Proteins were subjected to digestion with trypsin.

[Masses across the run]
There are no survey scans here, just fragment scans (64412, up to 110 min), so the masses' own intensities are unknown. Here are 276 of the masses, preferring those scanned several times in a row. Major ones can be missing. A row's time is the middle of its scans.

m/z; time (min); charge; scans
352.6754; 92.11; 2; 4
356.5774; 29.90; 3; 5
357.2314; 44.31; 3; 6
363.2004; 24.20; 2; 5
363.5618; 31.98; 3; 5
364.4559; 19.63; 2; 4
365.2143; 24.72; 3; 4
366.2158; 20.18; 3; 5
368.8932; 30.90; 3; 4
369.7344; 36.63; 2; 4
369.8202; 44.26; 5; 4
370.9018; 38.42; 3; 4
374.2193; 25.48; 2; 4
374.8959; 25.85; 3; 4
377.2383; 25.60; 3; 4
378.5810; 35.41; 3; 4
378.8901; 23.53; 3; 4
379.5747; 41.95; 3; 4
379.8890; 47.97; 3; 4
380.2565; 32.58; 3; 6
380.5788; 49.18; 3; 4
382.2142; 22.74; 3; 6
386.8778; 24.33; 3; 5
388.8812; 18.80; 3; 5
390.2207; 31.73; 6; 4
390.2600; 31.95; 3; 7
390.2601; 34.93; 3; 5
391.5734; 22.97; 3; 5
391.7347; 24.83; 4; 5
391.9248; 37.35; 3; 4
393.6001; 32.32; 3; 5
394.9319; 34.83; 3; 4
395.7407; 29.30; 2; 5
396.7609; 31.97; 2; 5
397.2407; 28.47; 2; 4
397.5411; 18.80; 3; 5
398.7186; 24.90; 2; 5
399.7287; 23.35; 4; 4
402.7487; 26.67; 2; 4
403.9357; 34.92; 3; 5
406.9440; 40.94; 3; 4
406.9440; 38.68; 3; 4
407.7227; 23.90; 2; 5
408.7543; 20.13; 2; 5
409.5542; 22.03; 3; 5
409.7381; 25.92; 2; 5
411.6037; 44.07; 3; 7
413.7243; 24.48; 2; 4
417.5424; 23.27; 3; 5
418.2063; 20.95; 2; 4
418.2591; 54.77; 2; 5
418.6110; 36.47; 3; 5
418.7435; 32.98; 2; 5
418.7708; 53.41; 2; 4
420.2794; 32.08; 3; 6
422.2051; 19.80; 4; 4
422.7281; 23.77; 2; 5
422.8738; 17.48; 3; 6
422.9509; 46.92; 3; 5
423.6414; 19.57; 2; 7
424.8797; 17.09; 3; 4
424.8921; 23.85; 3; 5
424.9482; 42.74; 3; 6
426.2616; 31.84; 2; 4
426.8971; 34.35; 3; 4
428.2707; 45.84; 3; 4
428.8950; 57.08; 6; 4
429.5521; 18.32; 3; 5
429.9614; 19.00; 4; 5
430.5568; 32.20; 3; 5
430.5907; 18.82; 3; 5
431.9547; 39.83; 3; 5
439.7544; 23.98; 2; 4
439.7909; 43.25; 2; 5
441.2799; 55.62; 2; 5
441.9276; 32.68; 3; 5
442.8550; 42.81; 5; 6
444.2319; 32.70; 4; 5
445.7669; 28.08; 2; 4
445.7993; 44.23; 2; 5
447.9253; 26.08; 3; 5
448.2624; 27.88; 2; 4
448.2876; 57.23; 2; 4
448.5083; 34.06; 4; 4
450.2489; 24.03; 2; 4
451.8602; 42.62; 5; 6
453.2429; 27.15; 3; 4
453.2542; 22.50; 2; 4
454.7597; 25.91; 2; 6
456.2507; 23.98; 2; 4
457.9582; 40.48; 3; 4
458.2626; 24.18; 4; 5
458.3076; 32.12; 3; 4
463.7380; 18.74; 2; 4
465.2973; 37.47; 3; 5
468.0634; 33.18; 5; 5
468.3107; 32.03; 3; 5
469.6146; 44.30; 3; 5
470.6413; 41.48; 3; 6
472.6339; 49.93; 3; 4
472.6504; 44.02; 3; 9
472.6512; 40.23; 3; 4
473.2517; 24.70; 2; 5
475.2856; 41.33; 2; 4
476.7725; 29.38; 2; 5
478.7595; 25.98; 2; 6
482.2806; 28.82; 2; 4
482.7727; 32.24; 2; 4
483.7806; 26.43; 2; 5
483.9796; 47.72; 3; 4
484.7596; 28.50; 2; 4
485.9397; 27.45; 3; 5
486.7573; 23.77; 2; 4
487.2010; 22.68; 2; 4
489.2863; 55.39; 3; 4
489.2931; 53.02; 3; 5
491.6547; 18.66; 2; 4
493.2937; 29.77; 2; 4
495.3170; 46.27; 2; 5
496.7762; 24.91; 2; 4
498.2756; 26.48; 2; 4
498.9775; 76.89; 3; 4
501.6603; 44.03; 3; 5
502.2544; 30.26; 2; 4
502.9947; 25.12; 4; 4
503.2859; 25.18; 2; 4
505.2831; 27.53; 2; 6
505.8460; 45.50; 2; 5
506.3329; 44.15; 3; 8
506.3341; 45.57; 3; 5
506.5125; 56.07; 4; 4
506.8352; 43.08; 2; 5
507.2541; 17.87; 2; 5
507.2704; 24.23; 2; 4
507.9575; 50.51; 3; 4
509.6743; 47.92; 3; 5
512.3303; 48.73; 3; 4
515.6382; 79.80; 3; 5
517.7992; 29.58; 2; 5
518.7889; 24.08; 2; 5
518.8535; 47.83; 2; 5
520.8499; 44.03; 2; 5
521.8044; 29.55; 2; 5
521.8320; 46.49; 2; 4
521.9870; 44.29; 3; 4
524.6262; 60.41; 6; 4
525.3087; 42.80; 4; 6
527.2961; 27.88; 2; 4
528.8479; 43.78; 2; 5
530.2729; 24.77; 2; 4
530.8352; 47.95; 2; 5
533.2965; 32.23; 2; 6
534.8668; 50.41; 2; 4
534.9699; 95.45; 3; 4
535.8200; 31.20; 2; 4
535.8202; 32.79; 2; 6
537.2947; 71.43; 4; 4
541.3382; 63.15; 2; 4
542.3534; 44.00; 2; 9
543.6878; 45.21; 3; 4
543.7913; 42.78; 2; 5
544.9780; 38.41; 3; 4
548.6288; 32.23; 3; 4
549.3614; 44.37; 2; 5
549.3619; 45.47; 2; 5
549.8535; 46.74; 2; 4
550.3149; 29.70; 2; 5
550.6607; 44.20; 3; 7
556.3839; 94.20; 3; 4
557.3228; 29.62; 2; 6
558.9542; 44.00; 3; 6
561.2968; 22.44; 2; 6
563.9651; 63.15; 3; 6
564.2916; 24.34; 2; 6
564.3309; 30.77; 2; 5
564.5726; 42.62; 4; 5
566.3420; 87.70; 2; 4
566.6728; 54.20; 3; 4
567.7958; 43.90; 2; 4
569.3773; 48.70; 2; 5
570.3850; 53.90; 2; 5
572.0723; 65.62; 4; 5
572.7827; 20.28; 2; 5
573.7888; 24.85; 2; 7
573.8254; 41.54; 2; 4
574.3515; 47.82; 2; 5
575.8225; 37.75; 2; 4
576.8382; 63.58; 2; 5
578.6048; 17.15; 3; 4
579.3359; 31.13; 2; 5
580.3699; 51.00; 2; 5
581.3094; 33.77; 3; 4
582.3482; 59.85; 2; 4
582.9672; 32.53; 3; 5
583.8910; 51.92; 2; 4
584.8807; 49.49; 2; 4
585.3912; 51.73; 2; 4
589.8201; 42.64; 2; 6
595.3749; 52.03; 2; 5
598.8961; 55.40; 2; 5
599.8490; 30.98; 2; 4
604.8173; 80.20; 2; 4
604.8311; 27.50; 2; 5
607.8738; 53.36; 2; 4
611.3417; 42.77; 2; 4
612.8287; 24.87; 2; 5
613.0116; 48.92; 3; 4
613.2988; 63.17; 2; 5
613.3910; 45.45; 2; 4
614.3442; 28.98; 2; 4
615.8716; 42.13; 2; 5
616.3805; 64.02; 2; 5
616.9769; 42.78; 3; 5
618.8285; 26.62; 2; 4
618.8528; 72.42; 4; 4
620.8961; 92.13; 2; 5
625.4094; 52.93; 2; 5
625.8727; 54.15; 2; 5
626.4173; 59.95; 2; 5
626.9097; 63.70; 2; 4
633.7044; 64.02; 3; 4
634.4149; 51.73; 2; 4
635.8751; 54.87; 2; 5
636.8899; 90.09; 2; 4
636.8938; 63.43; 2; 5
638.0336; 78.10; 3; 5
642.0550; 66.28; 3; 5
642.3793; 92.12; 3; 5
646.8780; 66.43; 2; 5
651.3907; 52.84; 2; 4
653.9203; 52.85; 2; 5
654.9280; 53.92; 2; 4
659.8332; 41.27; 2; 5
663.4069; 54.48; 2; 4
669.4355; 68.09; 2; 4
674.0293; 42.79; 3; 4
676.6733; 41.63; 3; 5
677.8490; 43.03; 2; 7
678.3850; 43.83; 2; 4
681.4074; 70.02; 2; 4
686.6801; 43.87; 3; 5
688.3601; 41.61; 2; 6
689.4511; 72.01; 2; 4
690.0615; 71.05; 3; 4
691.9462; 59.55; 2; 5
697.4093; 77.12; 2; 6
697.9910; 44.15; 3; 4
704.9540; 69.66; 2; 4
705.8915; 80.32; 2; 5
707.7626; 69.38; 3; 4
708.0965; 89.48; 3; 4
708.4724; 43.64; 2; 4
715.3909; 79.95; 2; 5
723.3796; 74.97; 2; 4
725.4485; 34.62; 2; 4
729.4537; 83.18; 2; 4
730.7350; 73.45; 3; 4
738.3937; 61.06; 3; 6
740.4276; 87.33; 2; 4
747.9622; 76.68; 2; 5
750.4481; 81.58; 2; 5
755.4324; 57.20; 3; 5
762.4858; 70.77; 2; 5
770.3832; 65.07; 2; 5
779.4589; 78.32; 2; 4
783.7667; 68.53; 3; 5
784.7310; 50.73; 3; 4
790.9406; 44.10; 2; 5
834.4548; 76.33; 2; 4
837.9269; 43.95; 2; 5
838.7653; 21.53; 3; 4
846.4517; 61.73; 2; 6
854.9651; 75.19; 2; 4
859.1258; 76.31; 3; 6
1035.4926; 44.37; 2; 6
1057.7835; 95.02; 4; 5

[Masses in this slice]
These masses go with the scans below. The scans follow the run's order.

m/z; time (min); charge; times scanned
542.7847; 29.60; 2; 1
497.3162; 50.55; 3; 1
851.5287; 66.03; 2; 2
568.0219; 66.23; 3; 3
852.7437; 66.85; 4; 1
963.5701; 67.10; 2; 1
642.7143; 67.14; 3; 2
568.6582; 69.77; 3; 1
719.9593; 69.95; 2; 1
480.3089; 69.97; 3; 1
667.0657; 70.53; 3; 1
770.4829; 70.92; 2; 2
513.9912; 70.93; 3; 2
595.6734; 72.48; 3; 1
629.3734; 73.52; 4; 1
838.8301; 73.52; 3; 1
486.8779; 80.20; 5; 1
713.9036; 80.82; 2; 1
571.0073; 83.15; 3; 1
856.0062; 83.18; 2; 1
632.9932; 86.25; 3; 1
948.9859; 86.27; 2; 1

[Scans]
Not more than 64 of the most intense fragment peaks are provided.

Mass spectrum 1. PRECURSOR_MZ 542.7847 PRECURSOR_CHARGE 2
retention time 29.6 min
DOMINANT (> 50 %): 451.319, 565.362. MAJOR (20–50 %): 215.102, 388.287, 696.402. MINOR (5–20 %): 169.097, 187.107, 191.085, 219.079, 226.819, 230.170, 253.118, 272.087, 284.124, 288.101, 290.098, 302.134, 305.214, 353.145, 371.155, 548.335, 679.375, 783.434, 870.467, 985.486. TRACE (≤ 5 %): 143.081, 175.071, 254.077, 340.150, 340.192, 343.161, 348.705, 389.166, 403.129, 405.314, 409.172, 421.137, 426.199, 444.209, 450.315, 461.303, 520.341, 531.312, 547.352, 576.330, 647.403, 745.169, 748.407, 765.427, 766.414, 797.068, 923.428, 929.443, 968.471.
Ranking: {"VDSSMNK[TMTpro]": 0.99}
Peak identities:
565.362	y2
451.319	y1
696.402	y3
215.102	b2
548.335	y2-17
783.434	y4
305.214	intact tag
272.087	int(DSS-18)
187.107	a2
284.124	b3-18
870.467	y5
371.155	b4-18
302.134	b3
191.085	int(SM-28)
679.375	y3-17
219.079	int(SM)
985.486	y6
290.098	int(DSS)
175.071	int(SS)
389.166	b4
421.137	int(DSSM)
547.352	y2-18
766.414	y4-17
765.427	y4-18
968.471	y6-17

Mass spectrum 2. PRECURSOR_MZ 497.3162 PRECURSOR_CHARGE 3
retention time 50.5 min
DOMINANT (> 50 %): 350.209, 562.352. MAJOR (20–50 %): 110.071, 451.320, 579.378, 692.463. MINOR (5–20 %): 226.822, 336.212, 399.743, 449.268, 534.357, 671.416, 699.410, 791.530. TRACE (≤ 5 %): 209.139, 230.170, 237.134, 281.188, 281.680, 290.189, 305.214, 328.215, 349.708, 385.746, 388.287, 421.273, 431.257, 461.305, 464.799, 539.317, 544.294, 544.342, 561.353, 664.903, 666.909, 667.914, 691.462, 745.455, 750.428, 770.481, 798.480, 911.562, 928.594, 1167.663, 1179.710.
Ranking: {"[TMTpro]-GSLHVIQK[TMTpro]": 0.99}
Peak identities:
562.352	b3
350.209	b4(2+)
110.071	imm. H
692.463	y3
579.378	y2
451.320	y1
449.268	b2
699.410	b4
534.357	a3
399.743	b5(2+)
671.416	a4
791.530	y4
305.214	intact tag
544.342	b3-18
798.480	b5
464.799	y5(2+)
209.139	int(HV-28)
281.680	y2-17(2+)
431.257	b2-18
421.273	a2
290.189	y2(2+)
237.134	int(HV)
770.481	a5
911.562	b6
928.594	y5

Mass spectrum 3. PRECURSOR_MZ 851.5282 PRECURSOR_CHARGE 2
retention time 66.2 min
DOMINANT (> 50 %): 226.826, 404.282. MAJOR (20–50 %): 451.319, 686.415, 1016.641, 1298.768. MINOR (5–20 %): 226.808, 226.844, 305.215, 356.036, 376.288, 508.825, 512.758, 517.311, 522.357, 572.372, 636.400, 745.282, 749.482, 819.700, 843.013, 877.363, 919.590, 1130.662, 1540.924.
Ranking: {"[TMTpro]-VPANPGILNAK[TMTpro]": 0.99}
Peak identities:
404.282	b1
1016.641	y7
1298.768	y10
451.319	y1
686.415	b4
376.288	a1
749.482	y4
636.400	y3
305.215	intact tag
843.013	prec-17(2+)
522.357	y2
508.825	y7(2+)
919.590	y6
572.372	b3

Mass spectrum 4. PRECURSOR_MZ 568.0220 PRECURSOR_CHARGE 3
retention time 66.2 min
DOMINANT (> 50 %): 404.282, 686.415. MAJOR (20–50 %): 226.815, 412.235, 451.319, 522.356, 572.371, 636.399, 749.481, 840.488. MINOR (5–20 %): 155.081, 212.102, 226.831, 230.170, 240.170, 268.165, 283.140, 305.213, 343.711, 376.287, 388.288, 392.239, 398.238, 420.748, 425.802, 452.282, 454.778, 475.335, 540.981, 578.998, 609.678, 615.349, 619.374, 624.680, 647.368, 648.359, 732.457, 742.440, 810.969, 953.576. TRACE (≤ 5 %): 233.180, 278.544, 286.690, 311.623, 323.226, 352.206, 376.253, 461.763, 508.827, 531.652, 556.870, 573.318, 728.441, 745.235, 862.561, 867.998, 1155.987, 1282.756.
Same neutral mass as scan 3, at another charge and at about the same time. The peaks in common include that scan's b1, b3, b4, y1, y2, y3, y4 and y7(2+).
Ranking: {"[TMTpro]-VPANPGILNAK[TMTpro]": 0.99}
Peak identities:
686.415	b4
404.282	b1
636.399	y3
451.319	y1
572.371	b3
522.356	y2
840.488	b6
749.481	y4
155.081	int(PG)
619.374	y3-17
376.287	a1
305.213	intact tag
283.140	int(PAN)
732.457	y4-17
268.165	int(PGI)
953.576	b7
398.238	int(GILN)
212.102	int(NP)
862.561	y5
508.827	y7(2+)

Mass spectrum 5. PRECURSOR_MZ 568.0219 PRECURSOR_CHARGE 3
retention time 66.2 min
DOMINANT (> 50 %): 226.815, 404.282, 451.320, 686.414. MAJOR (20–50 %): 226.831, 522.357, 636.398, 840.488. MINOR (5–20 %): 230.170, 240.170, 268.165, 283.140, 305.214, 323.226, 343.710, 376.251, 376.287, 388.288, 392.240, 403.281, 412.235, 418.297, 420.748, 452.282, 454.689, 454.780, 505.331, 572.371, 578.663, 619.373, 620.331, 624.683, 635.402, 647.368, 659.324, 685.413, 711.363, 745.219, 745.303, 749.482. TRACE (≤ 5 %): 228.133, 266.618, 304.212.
Same precursor as scan 4 and at about the same time. Shared peaks include that scan's b1, b3, b4, b6, y1, y2, y3 and y4.
Ranking: {"[TMTpro]-VPANPGILNAK[TMTpro]": 0.99}
Peak identities:
686.414	b4
404.282	b1
451.320	y1
636.398	y3
840.488	b6
522.357	y2
572.371	b3
749.482	y4
305.214	intact tag
283.140	int(PAN)
376.287	a1
505.331	y2-17
619.373	y3-17
268.165	int(PGI)
228.133	int(LN)

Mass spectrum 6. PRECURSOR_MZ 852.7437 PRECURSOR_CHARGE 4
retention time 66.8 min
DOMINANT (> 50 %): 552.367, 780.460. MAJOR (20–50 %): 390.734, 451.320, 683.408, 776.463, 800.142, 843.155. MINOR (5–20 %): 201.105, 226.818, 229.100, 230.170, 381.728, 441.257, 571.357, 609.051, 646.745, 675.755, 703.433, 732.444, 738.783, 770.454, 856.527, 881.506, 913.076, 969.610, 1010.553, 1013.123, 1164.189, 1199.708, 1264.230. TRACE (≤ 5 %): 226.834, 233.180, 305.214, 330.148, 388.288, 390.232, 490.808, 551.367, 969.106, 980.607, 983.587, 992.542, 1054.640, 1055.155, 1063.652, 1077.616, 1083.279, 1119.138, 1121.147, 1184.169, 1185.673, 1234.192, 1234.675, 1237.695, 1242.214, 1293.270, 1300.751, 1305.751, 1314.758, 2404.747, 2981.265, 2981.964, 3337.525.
Ranking: {"[TMTpro]-NK[TMTpro]EGK[TMTpro]LEILSTSNAETPMTK[TMTpro]": 0.99}
Peak identities:
780.460	y4
552.367	y2
776.463	b13(3+)
800.142	b14(3+)
843.155	b15(3+)
390.734	y4(2+)
683.408	y3
451.320	y1
646.745	b9(3+)
881.506	y5
675.755	b10(3+)
969.610	b9(2+)
856.527	b7(2+)
609.051	b8(3+)
381.728	y4-18(2+)
913.076	b8(2+)
1264.230	b15(2+)
441.257	y5(2+)
1164.189	b13(2+)
571.357	b7(3+)
1199.708	b14(2+)
229.100	int(PM)
1013.123	b10(2+)
201.105	int(PM-28)
1010.553	y6
1314.758	b16(2+)
980.607	b3
305.214	intact tag
1063.652	b11(2+)
1054.640	b11-18(2+)
330.148	int(TPM)
490.808	b3(2+)
1305.751	b16-18(2+)
992.542	y6-18

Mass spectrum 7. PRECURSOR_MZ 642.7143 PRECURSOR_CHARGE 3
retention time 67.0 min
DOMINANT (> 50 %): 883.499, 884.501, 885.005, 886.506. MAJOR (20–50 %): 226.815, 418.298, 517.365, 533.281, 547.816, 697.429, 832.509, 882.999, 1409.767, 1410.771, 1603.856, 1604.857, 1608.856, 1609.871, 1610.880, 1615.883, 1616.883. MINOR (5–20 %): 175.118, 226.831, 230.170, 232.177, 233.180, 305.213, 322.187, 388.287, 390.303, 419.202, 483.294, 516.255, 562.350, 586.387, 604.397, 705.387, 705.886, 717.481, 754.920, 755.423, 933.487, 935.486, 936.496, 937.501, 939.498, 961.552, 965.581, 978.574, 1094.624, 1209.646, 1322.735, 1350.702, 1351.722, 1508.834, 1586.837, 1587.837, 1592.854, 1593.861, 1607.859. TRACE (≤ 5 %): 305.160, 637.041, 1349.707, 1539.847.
Ranking: {"[TMTpro]-LVSIDEK[TMTpro]PNFR": 0.99}
Peak identities:
418.298	b1
547.816	y6(2+)
533.281	y4
832.509	b5
517.365	b2
697.429	b7(2+)
1410.771	y9+i
1409.767	y9
305.213	intact tag
1508.834	y10
755.423	y10(2+)+i
604.397	b3
483.294	y5(2+)
175.118	y1
754.920	y10(2+)
390.303	a1
1094.624	y6
516.255	y4-17
1209.646	y7
961.552	b6
705.886	y9(2+)+i
965.581	y5
717.481	b4
705.387	y9(2+)
322.187	y2
586.387	b3-18
1322.735	y8
419.202	y3-17
305.160	y2-17
637.041	prec-17(3+)

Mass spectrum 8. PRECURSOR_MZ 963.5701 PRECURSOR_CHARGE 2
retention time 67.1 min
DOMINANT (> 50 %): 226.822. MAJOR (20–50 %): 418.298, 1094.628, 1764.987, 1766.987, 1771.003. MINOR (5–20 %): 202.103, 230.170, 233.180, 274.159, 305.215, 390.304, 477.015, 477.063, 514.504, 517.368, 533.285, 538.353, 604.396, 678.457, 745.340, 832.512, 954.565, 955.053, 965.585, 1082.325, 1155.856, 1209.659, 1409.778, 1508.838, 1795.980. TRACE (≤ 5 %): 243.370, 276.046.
Same neutral mass as scan 7, in a different charge state and at about the same time. Recurring here: that scan's b3, b5, y4, y5, y6, y7, y9 and y10.
Ranking: {"[TMTpro]-LVSIDEK[TMTpro]PNFR": 0.99}
Peak identities:
1094.628	y6
418.298	b1
1508.838	y10
955.053	prec-17(2+)
832.512	b5
1409.778	y9
517.368	b2
965.585	y5
305.215	intact tag
533.285	y4
390.304	a1
1209.659	y7
954.565	prec-18(2+)
604.396	b3

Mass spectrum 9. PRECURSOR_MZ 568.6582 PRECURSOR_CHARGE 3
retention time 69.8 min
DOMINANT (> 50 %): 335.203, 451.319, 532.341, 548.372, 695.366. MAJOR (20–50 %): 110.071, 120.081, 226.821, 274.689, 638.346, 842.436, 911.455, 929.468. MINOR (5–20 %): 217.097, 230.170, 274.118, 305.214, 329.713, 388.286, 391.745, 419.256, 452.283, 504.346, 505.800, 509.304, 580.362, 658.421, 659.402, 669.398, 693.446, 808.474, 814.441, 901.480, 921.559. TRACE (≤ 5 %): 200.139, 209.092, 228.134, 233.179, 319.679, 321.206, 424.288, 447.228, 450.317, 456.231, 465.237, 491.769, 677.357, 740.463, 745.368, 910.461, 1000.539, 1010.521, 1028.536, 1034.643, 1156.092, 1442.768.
Ranking: {"[TMTpro]-FGEGFSVQPK[TMTpro]": 0.99}
Peak identities:
548.372	y2
451.319	y1
695.366	b4
911.455	b6-18
638.346	b3
929.468	b6
120.081	imm. F
274.689	y2(2+)
842.436	b5
659.402	y3-17
814.441	a5
452.283	b1
509.304	b2
305.214	intact tag
658.421	y3-18
1028.536	b7
1000.539	a7
677.357	b4-18
228.134	int(VQ)
424.288	a1
1010.521	b7-18
200.139	int(VQ-28)

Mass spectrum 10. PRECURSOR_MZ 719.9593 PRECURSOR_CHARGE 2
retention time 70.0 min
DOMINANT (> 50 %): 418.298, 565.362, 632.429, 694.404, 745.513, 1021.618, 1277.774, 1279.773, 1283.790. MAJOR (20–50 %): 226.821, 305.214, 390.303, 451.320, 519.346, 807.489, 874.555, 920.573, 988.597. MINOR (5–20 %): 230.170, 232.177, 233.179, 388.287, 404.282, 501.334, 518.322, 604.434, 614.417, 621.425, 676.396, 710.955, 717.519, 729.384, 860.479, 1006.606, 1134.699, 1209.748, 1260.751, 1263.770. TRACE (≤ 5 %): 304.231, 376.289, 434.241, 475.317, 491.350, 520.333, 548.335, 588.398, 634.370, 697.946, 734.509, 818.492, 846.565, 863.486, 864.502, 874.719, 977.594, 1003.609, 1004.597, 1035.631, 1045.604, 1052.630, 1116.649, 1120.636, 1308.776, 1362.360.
Ranking: {"[TMTpro]-ITLIENK[TMTpro]": 0.99}
Peak identities:
418.298	b1
632.429	b3
694.404	y3
745.513	b4
1021.618	y6
565.362	y2
519.346	b2
874.555	b5
305.214	intact tag
390.303	a1
451.320	y1
807.489	y4
988.597	b6
920.573	y5
614.417	b3-18
604.434	a3
710.955	prec-18(2+)
676.396	y3-18
501.334	b2-18
717.519	a4
548.335	y2-17
1003.609	y6-18
1004.597	y6-17
846.565	a5
491.350	a2

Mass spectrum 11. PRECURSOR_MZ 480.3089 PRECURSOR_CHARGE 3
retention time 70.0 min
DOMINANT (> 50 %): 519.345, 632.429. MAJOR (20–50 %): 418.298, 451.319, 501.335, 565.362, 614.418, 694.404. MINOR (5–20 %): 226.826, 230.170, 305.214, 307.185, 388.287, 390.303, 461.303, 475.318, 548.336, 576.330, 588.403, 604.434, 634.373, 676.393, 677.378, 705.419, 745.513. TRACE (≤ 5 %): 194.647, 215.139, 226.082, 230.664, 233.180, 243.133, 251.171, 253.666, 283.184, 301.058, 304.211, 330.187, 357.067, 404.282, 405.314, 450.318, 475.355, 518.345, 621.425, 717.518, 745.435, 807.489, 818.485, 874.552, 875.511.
Same neutral mass as scan 10, at another charge and at about the same time. Recurring here: scan 10's b2, b3, b4, b5, y1, y2, y3 and y4.
Ranking: {"[TMTpro]-ITLIENK[TMTpro]": 0.98}
Peak identities:
632.429	b3
519.345	b2
565.362	y2
451.319	y1
418.298	b1
501.335	b2-18
694.404	y3
614.418	b3-18
305.214	intact tag
604.434	a3
745.513	b4
676.393	y3-18
548.336	y2-17
677.378	y3-17
390.303	a1
215.139	int(TL)
243.133	int(IE)
874.552	b5
807.489	y4
717.518	a4
283.184	y2(2+)

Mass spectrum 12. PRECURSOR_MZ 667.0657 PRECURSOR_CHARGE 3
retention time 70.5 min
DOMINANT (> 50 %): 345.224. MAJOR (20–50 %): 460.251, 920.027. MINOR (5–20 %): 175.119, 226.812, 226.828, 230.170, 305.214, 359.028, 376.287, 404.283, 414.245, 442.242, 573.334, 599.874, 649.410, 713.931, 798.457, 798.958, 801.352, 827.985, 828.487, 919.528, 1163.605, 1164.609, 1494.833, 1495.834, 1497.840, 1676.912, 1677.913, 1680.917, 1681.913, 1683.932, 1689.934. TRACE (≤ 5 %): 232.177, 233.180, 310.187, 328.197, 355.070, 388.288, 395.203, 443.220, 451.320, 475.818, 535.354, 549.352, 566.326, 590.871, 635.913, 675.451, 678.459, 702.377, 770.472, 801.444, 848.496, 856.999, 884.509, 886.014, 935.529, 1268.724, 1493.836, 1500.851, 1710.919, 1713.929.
Ranking: {"[TMTpro]-VK[TMTpro]GGFTVELN[Deamidated]GIR": 0.99}
Peak identities:
345.224	y3
460.251	y4
713.931	b8(2+)
573.334	y5
175.119	y1
404.283	b1
828.487	b10(2+)+i
827.985	b10(2+)
599.874	b6(2+)
1164.609	y11+i
376.287	a1
1163.605	y11
305.214	intact tag
649.410	b7(2+)
798.457	y12(2+)
442.242	y4-18
443.220	y4-17
549.352	b5(2+)
770.472	b9(2+)
590.871	b6-18(2+)
702.377	y6
328.197	y3-17
475.818	b4(2+)
801.444	y7

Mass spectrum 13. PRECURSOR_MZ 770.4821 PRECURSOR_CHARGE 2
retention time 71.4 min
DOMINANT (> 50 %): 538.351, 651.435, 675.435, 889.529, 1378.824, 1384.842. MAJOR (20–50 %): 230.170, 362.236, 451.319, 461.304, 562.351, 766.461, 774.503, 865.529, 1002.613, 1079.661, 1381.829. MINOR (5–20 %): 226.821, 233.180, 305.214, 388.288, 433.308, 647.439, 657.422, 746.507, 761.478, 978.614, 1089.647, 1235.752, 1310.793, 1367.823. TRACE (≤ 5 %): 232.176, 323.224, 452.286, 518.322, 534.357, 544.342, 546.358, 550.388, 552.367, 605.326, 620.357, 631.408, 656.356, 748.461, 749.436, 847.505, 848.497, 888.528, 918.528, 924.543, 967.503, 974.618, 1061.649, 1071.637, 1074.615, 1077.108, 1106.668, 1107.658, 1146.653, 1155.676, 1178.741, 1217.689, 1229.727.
Ranking: {"[TMTpro]-GVTLVDISK[TMTpro]": 0.99}
Peak identities:
889.529	b6
651.435	y3
675.435	b4
538.351	y2
774.503	b5
766.461	y4
451.319	y1
461.304	b2
562.351	b3
1002.613	b7
865.529	y5
1079.661	y7
362.236	b1
305.214	intact tag
433.308	a2
978.614	y6
1089.647	b8
761.478	prec-18(2+)
657.422	b4-18
647.439	a4
746.507	a5
974.618	a7
544.342	b3-18
1061.649	y7-18
534.357	a3
749.436	y4-17
1071.637	b8-18
848.497	y5-17

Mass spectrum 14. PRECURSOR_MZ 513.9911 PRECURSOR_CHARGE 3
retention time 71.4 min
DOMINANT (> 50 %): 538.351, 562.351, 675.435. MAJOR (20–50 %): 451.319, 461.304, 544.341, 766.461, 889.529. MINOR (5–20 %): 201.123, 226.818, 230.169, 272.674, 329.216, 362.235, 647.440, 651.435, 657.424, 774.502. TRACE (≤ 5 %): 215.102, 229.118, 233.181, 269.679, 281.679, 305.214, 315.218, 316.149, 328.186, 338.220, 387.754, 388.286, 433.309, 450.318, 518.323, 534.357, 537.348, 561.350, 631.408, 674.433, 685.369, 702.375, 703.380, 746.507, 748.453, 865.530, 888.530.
The same neutral mass as scan 13, in a different charge state and at about the same time. Recurring here: scan 13's b4, b5, b6, y1, y2, y3, y4 and y5.
Ranking: {"[TMTpro]-GVTLVDISK[TMTpro]": 0.99}
Peak identities:
538.351	y2
562.351	b3
675.435	b4
889.529	b6
451.319	y1
544.341	b3-18
461.304	b2
766.461	y4
651.435	y3
201.123	int(VT)
657.424	b4-18
647.440	a4
774.502	b5
362.235	b1
305.214	intact tag
215.102	int(VD)
433.309	a2
328.186	int(LVD)
534.357	a3
865.530	y5
748.453	y4-18
316.149	int(DIS)
229.118	int(DI)
746.507	a5
269.679	y2(2+)

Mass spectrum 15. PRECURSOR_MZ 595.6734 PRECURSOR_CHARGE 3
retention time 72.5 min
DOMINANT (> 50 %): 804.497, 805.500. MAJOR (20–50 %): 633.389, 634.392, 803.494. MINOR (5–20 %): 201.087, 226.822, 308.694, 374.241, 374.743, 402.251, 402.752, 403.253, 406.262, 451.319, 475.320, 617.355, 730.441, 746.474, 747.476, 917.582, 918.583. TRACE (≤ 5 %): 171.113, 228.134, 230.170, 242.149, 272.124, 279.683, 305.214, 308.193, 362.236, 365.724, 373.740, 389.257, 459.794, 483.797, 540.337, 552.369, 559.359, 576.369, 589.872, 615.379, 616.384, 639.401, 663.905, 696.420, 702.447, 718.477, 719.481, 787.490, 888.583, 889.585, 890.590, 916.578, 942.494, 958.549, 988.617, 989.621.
Ranking: {"[TMTpro]-TPNLLDMGSTK[TMTpro]": 0.90}
Peak identities:
617.355	b3
406.262	b1
475.320	a2
451.319	y1
730.441	b4
696.420	y4
552.369	y2
958.549	b6
639.401	y3
305.214	intact tag
702.447	a4
942.494	y6

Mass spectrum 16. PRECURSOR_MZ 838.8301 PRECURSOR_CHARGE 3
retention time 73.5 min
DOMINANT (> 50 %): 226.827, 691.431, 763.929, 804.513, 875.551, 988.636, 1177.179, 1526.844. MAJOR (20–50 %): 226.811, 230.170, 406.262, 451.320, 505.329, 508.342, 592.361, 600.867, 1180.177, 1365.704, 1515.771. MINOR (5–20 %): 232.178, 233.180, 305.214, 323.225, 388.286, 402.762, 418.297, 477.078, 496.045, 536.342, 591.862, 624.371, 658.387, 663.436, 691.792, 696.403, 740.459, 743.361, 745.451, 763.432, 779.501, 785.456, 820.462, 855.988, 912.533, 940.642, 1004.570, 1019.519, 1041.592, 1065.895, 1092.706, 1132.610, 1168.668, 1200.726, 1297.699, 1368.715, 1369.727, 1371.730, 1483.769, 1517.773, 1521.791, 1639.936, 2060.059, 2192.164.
Ranking: {"[TMTpro]-TVSVLALPNDEMK[TMTpro]GK[TMTpro]": 0.99}
Peak identities:
875.551	b6
763.929	y8(2+)
1526.844	y8
691.431	b4
988.636	b7
804.513	b5
592.361	b3
406.262	b1
508.342	y2
451.320	y1
505.329	b2
600.867	y5(2+)
305.214	intact tag
536.342	y4(2+)
855.988	y10(2+)
663.436	a4
591.862	y5-18(2+)
1019.519	int(PNDEMK[TMTpro])
820.462	y9(2+)
940.642	y3
912.533	y11(2+)
1639.936	y9
1200.726	y5
658.387	y6(2+)

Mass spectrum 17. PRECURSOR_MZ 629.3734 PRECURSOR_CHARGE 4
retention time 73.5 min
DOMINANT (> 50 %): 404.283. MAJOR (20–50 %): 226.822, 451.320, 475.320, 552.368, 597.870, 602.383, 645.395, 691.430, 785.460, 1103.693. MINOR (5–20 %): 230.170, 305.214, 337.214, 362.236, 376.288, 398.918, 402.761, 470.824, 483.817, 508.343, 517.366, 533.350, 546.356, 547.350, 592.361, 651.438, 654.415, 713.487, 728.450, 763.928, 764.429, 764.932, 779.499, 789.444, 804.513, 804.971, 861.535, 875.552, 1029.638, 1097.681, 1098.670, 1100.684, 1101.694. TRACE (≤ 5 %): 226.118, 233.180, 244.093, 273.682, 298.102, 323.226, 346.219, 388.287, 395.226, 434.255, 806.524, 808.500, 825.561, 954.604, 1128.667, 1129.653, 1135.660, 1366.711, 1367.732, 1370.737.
The same neutral mass as scan 16, in a different charge state and at about the same time. Recurring here: that scan's b3, b4, b5, b6, y1, y2 and y8(2+).
Ranking: {"[TMTpro]-TVSVLALPNDEMK[TMTpro]GK[TMTpro]": 0.90}
Peak identities:
451.320	y1
691.430	b4
764.932	y8(2+)+2i
764.429	y8(2+)+i
305.214	intact tag
875.552	b6
763.928	y8(2+)
470.824	y3(2+)
508.343	y2
804.513	b5
592.361	b3

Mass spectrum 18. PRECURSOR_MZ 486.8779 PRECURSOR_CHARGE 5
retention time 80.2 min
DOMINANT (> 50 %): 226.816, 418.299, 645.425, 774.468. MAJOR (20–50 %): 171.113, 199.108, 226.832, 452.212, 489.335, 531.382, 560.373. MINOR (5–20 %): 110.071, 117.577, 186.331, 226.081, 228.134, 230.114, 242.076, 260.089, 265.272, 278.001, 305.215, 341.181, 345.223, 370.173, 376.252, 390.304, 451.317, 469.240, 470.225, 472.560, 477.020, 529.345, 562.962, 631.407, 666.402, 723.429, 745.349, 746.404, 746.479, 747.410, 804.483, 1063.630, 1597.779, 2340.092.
Ranking: {"[TMTpro]-AIAAIPEMHELNIGHAIIGR": 0.50, "[TMTpro]-AIAALPEMHELNIGHAIIGR": 0.50}
I/L variants: identical fragment masses.
Peak identities (top candidate):
560.373	b3
489.335	b2
376.252	b1
529.345	y5
110.071	imm. H
562.962	y15(3+)
631.407	b4
305.215	intact tag
1063.630	y10
723.429	y7
345.223	y3
666.402	y6

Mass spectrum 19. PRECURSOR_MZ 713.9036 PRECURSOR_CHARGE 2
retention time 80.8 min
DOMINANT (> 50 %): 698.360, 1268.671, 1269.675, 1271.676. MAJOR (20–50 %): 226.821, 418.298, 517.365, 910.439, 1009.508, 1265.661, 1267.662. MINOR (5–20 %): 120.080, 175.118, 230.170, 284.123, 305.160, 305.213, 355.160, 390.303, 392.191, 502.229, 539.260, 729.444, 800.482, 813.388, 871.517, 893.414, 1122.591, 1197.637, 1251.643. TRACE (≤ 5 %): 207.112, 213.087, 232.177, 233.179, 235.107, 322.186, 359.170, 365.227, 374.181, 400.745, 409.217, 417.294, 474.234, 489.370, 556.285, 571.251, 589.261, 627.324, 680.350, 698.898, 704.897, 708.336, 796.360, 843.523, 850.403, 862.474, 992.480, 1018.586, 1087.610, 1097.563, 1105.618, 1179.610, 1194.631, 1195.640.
Ranking: {"[TMTpro]-IVPDAAFSFR": 0.70, "[TMTpro]-LVPDAAFSFR": 0.25}
I/L variants: identical fragment masses.
Peak identities (top candidate):
698.360	y6
418.298	b1
910.439	y8
517.365	b2
1009.508	y9
390.303	a1
729.444	b4
871.517	b6
175.118	y1
305.213	intact tag
800.482	b5
305.160	y2-17
120.080	imm. F
355.160	int(PDAA)
284.123	int(PDA)
893.414	y8-17
392.191	y3-17
502.229	int(PDAAF)
813.388	y7
539.260	y4-17
409.217	y3
322.186	y2
489.370	a2
1018.586	b7
627.324	y5
235.107	int(FS)
704.897	prec-18(2+)
1105.618	b8
207.112	int(FS-28)
680.350	y6-18
796.360	y7-17
213.087	int(PD)
556.285	y4
589.261	int(PDAAFS)
843.523	a6
1087.610	b8-18
992.480	y9-17

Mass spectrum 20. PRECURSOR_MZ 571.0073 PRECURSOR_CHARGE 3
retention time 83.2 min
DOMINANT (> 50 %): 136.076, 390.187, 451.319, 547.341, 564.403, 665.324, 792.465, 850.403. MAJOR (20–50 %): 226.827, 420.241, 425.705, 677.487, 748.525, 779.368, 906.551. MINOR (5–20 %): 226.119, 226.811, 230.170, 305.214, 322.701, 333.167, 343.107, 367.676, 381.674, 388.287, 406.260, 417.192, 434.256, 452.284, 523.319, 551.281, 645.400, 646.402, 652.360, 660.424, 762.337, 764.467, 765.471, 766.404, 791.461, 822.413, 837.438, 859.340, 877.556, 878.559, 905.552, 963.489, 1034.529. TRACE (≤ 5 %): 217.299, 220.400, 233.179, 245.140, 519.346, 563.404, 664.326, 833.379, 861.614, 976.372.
Ranking: {"[TMTpro]-DMNNALALLK[TMTpro]": 0.99}
Peak identities:
451.319	y1
850.403	b5
564.403	y2
665.324	b3
779.368	b4
420.241	b1
748.525	y4
677.487	y3
551.281	b2
1034.529	b7
305.214	intact tag
762.337	b4-17
822.413	a5
963.489	b6
833.379	b5-17
861.614	y5

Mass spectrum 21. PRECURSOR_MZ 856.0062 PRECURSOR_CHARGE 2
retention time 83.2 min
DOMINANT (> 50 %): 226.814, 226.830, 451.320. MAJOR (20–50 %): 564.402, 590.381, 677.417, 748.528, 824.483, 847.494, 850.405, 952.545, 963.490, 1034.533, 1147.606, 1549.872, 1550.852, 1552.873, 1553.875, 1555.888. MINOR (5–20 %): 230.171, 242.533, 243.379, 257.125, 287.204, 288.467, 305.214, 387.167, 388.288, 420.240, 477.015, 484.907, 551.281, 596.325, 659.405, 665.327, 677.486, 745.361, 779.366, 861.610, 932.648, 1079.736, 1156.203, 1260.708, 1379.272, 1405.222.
Same neutral mass as scan 20, in a different charge state and at about the same time. Shared peaks include that scan's b5, b6, b7, y1, y2, y3, y4 and y5.
Ranking: {"[TMTpro]-DMNNALALLK[TMTpro]": 0.99}
Peak identities:
451.320	y1
1034.533	b7
850.405	b5
963.490	b6
1147.606	b8
847.494	prec-17(2+)
564.402	y2
748.528	y4
1260.708	b9
779.366	b4
420.240	b1
665.327	b3
305.214	intact tag
861.610	y5
677.486	y3
551.281	b2
932.648	y6

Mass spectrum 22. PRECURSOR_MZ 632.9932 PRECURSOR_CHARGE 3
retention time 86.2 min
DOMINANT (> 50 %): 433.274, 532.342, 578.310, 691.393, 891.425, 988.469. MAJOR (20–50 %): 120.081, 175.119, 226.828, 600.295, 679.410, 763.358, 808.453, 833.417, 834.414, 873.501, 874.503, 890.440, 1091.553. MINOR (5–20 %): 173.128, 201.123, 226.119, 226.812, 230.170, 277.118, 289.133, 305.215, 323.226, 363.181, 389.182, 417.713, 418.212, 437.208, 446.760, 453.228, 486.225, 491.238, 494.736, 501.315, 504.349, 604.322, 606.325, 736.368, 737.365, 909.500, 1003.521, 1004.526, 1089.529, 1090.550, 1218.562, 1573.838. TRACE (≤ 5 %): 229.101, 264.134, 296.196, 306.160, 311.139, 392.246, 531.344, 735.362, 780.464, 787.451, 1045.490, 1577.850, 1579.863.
Ranking: {"[TMTpro]-QVFETPQYFFMR": 0.99}
Peak identities:
532.342	b2
433.274	b1
891.425	y6
988.469	y7
763.358	y5
120.081	imm. F
808.453	b4
679.410	b3
600.295	y4
175.119	y1
226.119	int(PQ)
909.500	b5
494.736	y7(2+)
504.349	a2
453.228	y3
1218.562	y9
289.133	y2-17
277.118	int(FE)
486.225	y7-17(2+)
1089.529	y8
389.182	int(PQY)
305.215	intact tag
311.139	int(YF)
306.160	y2
Likely also present: [TMTpro]-SADLISIGPMLQGMR (3+, m/z 631.68): y3 363.181, y4 491.238, b3 578.310, y5 604.322, b4 691.393, y6 735.362

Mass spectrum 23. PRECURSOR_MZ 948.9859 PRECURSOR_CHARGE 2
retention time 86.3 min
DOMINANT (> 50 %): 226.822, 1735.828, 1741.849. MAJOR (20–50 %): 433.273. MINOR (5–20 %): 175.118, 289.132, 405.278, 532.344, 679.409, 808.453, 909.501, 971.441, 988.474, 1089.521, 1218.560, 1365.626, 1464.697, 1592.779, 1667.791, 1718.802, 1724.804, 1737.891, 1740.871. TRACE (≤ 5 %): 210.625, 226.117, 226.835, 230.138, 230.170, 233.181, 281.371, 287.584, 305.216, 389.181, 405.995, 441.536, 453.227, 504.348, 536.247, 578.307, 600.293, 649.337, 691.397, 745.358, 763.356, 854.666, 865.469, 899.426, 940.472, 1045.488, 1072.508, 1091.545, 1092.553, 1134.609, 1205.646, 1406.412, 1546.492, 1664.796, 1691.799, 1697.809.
Same neutral mass as scan 22, at another charge and at about the same time. Shared peaks include scan 22's b5, y1, y3, y4, y5, y7, y8 and y9.
Ranking: {"[TMTpro]-QVFETPQYFFMR": 0.99}
Peak identities:
433.273	b1
1365.626	y10
909.501	b5
1089.521	y8
808.453	b4
1464.697	y11
988.474	y7
532.344	b2
175.118	y1
1218.560	y9
679.409	b3
405.278	a1
971.441	y7-17
289.132	y2-17
1134.609	b7
504.348	a2
389.181	int(PQY)
453.227	y3
305.216	intact tag
940.472	prec-17(2+)
600.293	y4
763.356	y5
536.247	int(PQYF)

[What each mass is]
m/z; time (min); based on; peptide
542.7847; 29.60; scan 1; VDSSMNK[TMTpro]
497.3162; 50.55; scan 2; [TMTpro]-GSLHVIQK[TMTpro]
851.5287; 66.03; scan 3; [TMTpro]-VPANPGILNAK[TMTpro]
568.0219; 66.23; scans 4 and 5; [TMTpro]-VPANPGILNAK[TMTpro]
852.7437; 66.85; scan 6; [TMTpro]-NK[TMTpro]EGK[TMTpro]LEILSTSNAETPMTK[TMTpro]
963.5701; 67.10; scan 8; [TMTpro]-LVSIDEK[TMTpro]PNFR
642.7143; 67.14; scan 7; [TMTpro]-LVSIDEK[TMTpro]PNFR
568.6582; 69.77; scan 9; [TMTpro]-FGEGFSVQPK[TMTpro]
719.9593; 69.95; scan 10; [TMTpro]-ITLIENK[TMTpro]
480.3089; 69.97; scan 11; [TMTpro]-ITLIENK[TMTpro]
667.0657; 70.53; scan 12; [TMTpro]-VK[TMTpro]GGFTVELN[Deamidated]GIR
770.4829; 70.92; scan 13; [TMTpro]-GVTLVDISK[TMTpro]
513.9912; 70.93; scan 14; [TMTpro]-GVTLVDISK[TMTpro]
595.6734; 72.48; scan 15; [TMTpro]-TPNLLDMGSTK[TMTpro]
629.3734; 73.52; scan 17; [TMTpro]-TVSVLALPNDEMK[TMTpro]GK[TMTpro]
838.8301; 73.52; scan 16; [TMTpro]-TVSVLALPNDEMK[TMTpro]GK[TMTpro]
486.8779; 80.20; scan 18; [TMTpro]-AIAAIPEMHELNIGHAIIGR (I or L uncertain)
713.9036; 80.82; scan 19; [TMTpro]-IVPDAAFSFR (I or L uncertain)
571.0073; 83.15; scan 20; [TMTpro]-DMNNALALLK[TMTpro]
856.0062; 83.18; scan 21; [TMTpro]-DMNNALALLK[TMTpro]
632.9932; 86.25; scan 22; [TMTpro]-QVFETPQYFFMR
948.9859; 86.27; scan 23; [TMTpro]-QVFETPQYFFMR